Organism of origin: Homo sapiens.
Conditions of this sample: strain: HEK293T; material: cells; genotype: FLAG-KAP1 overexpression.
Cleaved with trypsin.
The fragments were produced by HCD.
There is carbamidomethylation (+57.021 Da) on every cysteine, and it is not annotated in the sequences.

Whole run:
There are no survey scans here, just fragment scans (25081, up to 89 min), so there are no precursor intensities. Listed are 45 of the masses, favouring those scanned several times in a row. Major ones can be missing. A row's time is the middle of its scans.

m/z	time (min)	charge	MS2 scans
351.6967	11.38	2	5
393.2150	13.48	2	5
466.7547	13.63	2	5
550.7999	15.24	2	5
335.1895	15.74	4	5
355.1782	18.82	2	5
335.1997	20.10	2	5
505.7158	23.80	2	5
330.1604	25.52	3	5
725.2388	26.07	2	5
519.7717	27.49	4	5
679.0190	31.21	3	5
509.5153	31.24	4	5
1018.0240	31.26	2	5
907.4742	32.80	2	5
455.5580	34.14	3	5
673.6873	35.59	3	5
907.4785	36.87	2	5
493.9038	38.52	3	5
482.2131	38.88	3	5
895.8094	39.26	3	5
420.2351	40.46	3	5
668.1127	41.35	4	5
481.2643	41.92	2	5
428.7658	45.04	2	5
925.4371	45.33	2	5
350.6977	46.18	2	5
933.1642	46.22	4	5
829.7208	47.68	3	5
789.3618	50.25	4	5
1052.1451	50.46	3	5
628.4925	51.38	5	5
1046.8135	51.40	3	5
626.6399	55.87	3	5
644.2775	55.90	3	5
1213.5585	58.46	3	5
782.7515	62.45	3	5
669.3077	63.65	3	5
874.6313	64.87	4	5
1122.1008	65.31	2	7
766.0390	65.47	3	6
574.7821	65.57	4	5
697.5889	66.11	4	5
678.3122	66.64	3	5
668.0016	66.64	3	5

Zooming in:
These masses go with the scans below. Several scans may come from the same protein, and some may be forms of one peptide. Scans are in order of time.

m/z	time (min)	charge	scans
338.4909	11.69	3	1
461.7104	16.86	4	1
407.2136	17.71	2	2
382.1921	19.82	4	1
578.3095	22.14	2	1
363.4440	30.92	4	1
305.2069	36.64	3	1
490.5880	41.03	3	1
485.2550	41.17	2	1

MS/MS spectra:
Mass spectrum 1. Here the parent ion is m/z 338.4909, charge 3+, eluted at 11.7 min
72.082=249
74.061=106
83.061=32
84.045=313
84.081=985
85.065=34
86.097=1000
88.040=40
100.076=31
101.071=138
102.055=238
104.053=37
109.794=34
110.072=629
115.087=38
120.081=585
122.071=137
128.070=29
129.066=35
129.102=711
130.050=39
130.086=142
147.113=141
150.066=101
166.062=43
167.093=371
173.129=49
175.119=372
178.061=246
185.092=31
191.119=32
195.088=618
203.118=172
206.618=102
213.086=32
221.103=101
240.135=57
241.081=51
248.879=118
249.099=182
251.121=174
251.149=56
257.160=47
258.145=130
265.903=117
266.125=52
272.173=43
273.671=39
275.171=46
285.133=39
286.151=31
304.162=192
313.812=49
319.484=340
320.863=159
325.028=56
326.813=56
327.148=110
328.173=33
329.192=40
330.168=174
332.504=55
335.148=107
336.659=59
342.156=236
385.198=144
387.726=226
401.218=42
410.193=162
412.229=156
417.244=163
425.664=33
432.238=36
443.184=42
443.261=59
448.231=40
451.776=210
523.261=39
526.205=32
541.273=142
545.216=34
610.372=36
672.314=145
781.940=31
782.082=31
Matches:
1. GHFMEHQK, 0.99
Annotated peaks:
imm K-NH3	84.081
y_1-H2O	129.102
imm H	110.072
b_2	195.088
imm F	120.081
a_2	167.093
y_7^3+	319.484
imm E-H2O	84.045
imm E	102.055
b_3	342.156
y_6^2+	410.193
y_3	412.229
y_5	672.314
y_1-NH3	130.086
y_4	541.273
y_1	147.113
imm Q	101.071
y_2-NH3	258.145
y_1^2+	74.061
y_3^2+	206.618
y_5^2+	336.659
y_2-H2O	257.160
y_2	275.171
y_4-H2O	523.261
imm M	104.053
internal HFME	545.216
b_7-NH3^2+	425.664
internal MEHQ	526.205

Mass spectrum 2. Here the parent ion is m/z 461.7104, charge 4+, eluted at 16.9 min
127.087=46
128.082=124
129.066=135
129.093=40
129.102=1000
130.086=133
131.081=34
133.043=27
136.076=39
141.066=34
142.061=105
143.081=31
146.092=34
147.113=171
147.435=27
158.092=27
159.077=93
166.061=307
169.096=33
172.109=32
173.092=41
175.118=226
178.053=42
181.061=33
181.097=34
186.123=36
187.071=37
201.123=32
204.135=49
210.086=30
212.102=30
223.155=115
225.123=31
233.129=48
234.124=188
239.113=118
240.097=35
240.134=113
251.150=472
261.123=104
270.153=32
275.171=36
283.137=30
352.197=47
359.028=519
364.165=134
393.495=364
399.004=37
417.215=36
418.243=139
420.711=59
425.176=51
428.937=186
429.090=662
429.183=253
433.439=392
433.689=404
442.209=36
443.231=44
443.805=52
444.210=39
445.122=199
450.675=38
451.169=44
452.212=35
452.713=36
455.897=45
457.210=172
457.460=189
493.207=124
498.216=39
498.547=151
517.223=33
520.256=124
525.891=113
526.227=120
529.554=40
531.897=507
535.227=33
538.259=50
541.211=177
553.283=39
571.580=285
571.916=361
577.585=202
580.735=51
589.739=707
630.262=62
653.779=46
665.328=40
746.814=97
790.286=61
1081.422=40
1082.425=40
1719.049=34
Matches:
1. IHTGEKPYQCHECGK, 0.99
Annotated peaks:
y_1-H2O	129.102
y_9^2+	589.739
y_13^3+	531.897
b_2	251.150
y_14^4+ isotope	433.689
y_14^4+	433.439
y_9^3+	393.495
y_14^3+	577.585
p-NH3^4+	457.460
y_8^2+	541.211
p-H2O^4+	457.210
y_1	147.113
y_3	364.165
y_1-NH3	130.086
b_5-H2O	520.256
y_4	493.207
a_2	223.155
y_12^2+	746.814
y_5	630.262
y_6	790.286
y_9-H2O^2+	580.735
internal HTGE	425.176
b_5	538.259
y_2	204.135
b_3	352.197
y_10^2+	653.779
y_7-NH3^2+	451.169
y_8 isotope	1082.425
y_8	1081.422
y_12^3+	498.216
imm Y	136.076
y_7-H2O^2+	450.675
y_2-H2O	186.123
imm C(cam)	133.043

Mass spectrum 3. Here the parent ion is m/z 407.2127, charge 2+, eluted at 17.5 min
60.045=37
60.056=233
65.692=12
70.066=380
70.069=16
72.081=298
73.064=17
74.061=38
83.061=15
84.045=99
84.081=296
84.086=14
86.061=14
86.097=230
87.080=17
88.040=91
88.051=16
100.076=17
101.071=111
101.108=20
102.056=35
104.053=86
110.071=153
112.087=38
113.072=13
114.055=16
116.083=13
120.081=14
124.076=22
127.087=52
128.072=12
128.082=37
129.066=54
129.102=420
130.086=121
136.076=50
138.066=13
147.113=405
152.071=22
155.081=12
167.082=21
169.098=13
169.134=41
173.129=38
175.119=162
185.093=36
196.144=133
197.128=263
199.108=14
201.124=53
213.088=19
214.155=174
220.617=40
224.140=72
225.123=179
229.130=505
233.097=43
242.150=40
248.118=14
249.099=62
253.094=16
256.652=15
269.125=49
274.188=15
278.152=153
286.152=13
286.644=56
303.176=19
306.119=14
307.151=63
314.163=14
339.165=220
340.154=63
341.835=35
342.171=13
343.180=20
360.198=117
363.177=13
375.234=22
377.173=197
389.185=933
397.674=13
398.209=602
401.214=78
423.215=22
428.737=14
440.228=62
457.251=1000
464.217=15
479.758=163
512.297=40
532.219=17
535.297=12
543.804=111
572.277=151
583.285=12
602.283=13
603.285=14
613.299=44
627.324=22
Matches:
1. QLDPGQR, 0.99
Annotated peaks:
y_4	457.251
p-H2O^2+	398.209
y_4^2+	229.130
imm P	70.066
imm L/I	86.097
b_3-H2O	339.165
b_2-NH3	225.123
a_2	214.155
y_1	175.119
y_5	572.277
y_3	360.198
a_1	101.071
imm Q-NH3	84.045
imm D	88.040
b_2-H2O	224.140
b_3-NH3	340.154
y_4-NH3	440.228
y_5^2+	286.644
internal PG-CO	127.087
y_4-NH3^2+	220.617
b_2	242.150
imm R-NH3	112.087
internal DP-CO	185.093
y_6^2+	343.180
y_2	303.176
internal DP	213.088
y_2-NH3	286.152
internal PG	155.081

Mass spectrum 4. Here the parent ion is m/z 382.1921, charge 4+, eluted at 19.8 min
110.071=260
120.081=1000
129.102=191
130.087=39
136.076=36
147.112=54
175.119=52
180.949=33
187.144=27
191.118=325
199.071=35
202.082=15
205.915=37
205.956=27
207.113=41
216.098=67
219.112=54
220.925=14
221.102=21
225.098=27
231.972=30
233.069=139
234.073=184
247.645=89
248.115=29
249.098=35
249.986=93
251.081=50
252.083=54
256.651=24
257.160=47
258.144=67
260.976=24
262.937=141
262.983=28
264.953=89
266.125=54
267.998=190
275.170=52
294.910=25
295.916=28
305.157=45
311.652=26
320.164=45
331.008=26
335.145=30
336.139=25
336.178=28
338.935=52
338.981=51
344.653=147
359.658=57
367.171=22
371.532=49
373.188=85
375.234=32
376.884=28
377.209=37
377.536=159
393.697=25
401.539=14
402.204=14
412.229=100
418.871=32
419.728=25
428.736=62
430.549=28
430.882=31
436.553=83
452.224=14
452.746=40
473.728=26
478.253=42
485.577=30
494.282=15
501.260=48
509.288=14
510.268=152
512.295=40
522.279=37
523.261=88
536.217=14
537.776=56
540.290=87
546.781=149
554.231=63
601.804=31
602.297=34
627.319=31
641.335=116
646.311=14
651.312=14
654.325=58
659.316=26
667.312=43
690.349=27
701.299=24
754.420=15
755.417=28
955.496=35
Matches:
1. AFSQHSNLTQHQK, 0.99
Annotated peaks:
imm F	120.081
a_2	191.118
imm H	110.071
y_1-H2O	129.102
y_9^2+	546.781
y_5	641.335
y_3	412.229
y_4-NH3	523.261
y_4	540.290
y_11^3+	436.553
y_2-NH3	258.144
internal SQ	216.098
b_5-NH3	554.231
y_11^2+	654.325
y_9-H2O^2+	537.776
internal QH	266.125
y_1	147.112
b_2	219.112
y_2	275.170
y_2-H2O	257.160
y_8^2+	478.253
y_1-NH3	130.087
y_4-H2O	522.279
y_8	955.496
y_10-NH3^2+	602.297
y_10-H2O^2+	601.804
y_12^3+	485.577
internal HS	225.098
internal TQH	367.171
y_6	754.420
internal SN	202.082
internal HSNL	452.224

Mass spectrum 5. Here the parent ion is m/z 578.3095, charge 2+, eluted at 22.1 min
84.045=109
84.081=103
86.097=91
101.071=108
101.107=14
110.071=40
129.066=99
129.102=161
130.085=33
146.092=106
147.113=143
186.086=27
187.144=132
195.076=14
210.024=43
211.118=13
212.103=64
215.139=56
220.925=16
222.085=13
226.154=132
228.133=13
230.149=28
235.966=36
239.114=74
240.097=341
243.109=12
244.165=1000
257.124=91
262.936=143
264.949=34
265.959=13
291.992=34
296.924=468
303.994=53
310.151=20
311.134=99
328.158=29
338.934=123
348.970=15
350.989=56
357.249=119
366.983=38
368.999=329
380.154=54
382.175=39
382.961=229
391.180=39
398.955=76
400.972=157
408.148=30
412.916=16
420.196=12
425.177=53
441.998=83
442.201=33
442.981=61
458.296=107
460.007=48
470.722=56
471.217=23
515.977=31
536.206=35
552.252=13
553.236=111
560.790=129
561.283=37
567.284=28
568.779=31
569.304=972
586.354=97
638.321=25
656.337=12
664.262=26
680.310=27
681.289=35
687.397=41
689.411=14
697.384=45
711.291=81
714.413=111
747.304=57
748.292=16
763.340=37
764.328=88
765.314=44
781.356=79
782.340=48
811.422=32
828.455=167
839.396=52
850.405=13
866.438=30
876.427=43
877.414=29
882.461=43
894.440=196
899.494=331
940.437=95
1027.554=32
Matches:
1. QQANQQTLPK, 0.99
Annotated peaks:
y_2	244.165
p-H2O^2+	569.304
b_2-NH3	240.097
y_8	899.494
b_8-H2O	894.440
y_7	828.455
y_1-H2O	129.102
y_1	147.113
internal TL-CO	187.144
y_2-H2O	226.154
y_3	357.249
y_6	714.413
b_5-NH3	553.236
imm Q-NH3	84.045
a_1	101.071
y_4	458.296
imm K-NH3	84.081
b_3-NH3	311.134
y_5	586.354
imm L/I	86.097
b_2	257.124
b_7-H2O	781.356
b_2-H2O	239.114
internal TL	215.139
b_4-NH3	425.177
b_7-NH3	782.340
y_6-NH3	697.384
y_8-NH3	882.461
b_6-NH3	681.289
y_1-NH3	130.085
b_4	442.201
y_9	1027.554
y_7-NH3	811.422
b_3	328.158
internal AN	186.086
b_6-H2O	680.310
b_3-H2O	310.151
imm K	101.107
b_5-H2O	552.252
internal NQ	243.109

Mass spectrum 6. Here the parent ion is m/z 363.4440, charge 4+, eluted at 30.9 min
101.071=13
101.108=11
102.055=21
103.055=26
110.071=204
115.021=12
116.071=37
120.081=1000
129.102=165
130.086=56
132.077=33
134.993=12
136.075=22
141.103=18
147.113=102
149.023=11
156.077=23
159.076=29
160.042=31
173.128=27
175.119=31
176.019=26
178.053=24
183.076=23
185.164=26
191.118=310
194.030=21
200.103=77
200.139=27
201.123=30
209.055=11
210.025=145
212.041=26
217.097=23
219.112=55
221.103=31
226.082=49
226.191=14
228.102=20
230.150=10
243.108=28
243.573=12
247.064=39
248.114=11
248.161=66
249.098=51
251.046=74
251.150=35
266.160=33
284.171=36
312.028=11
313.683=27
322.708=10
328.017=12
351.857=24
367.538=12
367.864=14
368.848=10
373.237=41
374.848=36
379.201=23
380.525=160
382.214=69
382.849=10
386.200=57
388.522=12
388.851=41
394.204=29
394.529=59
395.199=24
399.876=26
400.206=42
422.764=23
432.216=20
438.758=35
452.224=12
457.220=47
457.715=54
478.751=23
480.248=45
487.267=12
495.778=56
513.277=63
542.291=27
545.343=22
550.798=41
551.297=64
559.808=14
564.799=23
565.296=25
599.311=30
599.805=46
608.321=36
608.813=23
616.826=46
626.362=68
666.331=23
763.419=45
Matches:
1. AFNQNIHLTQHK, 0.99
Annotated peaks:
imm F	120.081
a_2	191.118
imm H	110.071
y_1-H2O	129.102
y_1	147.113
y_6^2+	382.214
y_5	626.362
y_9-NH3^2+	551.297
y_4	513.277
y_8^2+	495.778
y_1-NH3	130.086
b_2	219.112
y_10^2+	616.826
y_6	763.419
y_9-H2O^2+	550.798
y_2	284.171
y_10-NH3^2+	608.321
y_7^2+	438.758
internal IH	251.150
y_2-H2O	266.160
internal NQ	243.108
y_5^2+	313.683
y_3-NH3	395.199
y_9^2+	559.808
imm Q	101.071
y_8-NH3^2+	487.267
imm K	101.108

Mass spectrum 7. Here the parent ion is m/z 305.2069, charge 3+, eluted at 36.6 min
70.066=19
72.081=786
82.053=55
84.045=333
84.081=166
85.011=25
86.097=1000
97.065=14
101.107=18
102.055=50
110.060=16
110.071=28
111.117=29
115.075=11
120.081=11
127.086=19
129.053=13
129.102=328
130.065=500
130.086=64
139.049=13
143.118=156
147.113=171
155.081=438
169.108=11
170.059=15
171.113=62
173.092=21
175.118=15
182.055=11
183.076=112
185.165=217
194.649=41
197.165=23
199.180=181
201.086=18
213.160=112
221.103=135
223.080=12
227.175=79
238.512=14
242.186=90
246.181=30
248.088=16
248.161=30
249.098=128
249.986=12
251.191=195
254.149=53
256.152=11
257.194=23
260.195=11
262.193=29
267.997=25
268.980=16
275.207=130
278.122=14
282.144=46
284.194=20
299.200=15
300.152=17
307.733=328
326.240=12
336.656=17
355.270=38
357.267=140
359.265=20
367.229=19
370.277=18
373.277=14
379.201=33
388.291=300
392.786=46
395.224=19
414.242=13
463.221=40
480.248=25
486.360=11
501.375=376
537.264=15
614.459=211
Matches:
1. EAVLLLKK, 0.99
Annotated peaks:
imm L/I	86.097
imm V	72.081
y_4	501.375
imm E-H2O	84.045
y_1-H2O	129.102
y_5^2+	307.733
y_3	388.291
internal VL-CO	185.165
y_5	614.459
y_4^2+	251.191
internal LL-CO	199.180
y_1	147.113
imm K-NH3	84.081
internal AV-CO	143.118
y_6^2+	357.267
y_2	275.207
b_2-H2O	183.076
internal VL	213.160
internal LK	242.186
internal LL	227.175
y_1-NH3	130.086
internal AV	171.113
a_1	102.055
y_7^2+	392.786
b_3-H2O	282.144
y_3^2+	194.649
internal LLK	355.270
y_7^3+	262.193
a_2	173.092
internal AVL	284.194
b_4-H2O	395.224
b_2	201.086
imm K	101.107
b_3	300.152
p-H2O^3+	299.200
y_6^3+	238.512

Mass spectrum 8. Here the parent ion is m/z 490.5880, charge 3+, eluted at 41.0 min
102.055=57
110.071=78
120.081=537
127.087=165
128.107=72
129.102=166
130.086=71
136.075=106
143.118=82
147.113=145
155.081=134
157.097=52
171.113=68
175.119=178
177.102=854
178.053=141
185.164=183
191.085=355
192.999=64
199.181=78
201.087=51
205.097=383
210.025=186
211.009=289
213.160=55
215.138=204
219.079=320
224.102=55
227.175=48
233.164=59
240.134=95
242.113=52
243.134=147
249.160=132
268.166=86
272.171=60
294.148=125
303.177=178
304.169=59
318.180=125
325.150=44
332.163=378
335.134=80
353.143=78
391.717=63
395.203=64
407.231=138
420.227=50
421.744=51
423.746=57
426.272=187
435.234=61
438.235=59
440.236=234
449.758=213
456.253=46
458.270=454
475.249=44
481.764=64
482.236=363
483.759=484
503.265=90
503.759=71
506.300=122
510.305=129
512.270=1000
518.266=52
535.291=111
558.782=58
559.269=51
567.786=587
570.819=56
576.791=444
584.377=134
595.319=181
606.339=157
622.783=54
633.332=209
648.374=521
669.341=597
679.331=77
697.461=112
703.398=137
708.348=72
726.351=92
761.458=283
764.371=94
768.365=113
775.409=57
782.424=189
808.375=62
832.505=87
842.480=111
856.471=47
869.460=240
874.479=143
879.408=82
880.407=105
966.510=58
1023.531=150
Matches:
1. GFIEGPSLTQHQR, 0.99
Annotated peaks:
y_9^2+	512.270
a_2	177.102
y_5	669.341
y_10-H2O^2+	567.786
imm F	120.081
y_8^2+	483.759
y_10^2+	576.791
b_2	205.097
y_7	869.460
y_3	440.236
y_11^2+	633.332
internal LT	215.138
y_6	782.424
y_1	175.119
y_2	303.177
internal GP-CO	127.087
y_9	1023.531
internal IE	243.134
internal GP	155.081
b_3	318.180
y_9-H2O^2+	503.265
imm H	110.071
y_9-NH3^2+	503.759
y_6^2+	391.717
y_7^2+	435.234
y_8	966.510
imm E	102.055
internal GPS-H2O	224.102
internal GPS	242.113
y_8-NH3^2+	475.249
Probable co-eluting peptide: M[Oxidation]AILQIM[Oxidation]K, 2+, precursor 490.27. Ions: y_1 147.113, b_2 219.079, y_2 294.148, b_3 332.163, y_3 407.231, y_4 535.291, y_5 648.374, y_6 761.458

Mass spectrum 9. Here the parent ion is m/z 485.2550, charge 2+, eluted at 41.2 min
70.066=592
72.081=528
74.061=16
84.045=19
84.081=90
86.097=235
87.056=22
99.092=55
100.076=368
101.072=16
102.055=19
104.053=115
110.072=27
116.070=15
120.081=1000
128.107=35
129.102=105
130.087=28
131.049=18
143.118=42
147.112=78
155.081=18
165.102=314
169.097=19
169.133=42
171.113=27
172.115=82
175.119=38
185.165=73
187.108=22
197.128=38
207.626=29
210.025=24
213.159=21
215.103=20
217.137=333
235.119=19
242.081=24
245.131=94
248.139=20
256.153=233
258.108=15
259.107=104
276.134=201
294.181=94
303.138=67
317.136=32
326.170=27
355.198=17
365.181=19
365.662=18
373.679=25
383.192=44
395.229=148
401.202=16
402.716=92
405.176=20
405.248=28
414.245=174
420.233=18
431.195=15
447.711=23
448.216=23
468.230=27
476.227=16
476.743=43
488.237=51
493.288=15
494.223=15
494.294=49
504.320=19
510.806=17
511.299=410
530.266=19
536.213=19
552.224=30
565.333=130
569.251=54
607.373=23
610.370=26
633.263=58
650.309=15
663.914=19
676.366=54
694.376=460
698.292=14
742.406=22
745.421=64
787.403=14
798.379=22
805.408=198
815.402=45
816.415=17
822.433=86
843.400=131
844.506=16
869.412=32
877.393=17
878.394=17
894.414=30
Matches:
1. FQEAVTFK, 0.99
Annotated peaks:
imm F	120.081
imm V	72.081
y_6	694.376
b_2	276.134
y_7-NH3	805.408
y_3	395.229
y_5	565.333
y_1-H2O	129.102
b_2-NH3	259.107
y_2	294.181
y_7-H2O^2+	402.716
imm K-NH3	84.081
y_7	822.433
y_1	147.112
y_6-H2O	676.366
y_4	494.294
p-NH3^2+	476.743
y_1-NH3	130.087
b_3	405.176
a_2	248.139
imm E	102.055
imm E-H2O	84.045
internal EAVT	401.202
imm Q	101.072
imm T	74.061

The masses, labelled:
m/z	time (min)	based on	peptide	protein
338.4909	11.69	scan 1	GHFMEHQK	ZNF184
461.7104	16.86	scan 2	IHTGEKPYQCHECGK	ZNF184
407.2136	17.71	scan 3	QLDPGQR	ZNF184
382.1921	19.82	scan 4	AFSQHSNLTQHQK	ZNF184
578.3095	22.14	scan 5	QQANQQTLPK	ZNF184
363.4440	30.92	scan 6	AFNQNIHLTQHK	ZNF184
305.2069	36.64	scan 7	EAVLLLKK	RPL4
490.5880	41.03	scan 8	GFIEGPSLTQHQR	ZNF184
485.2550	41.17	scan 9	FQEAVTFK	ZNF184 (or a close relative)

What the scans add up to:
- Scans 1, 2, 3, 4, 5, 6, 8 and 9: 8 peptides of Zinc finger protein 184 (ZNF184, Q99676). These scans cover residues 24-31, 44-50, 153-162, 286-298, 347-354, 426-438, 551-565 and 594-605 of its 751 residues. 1 of the peptides could also come from a close relative.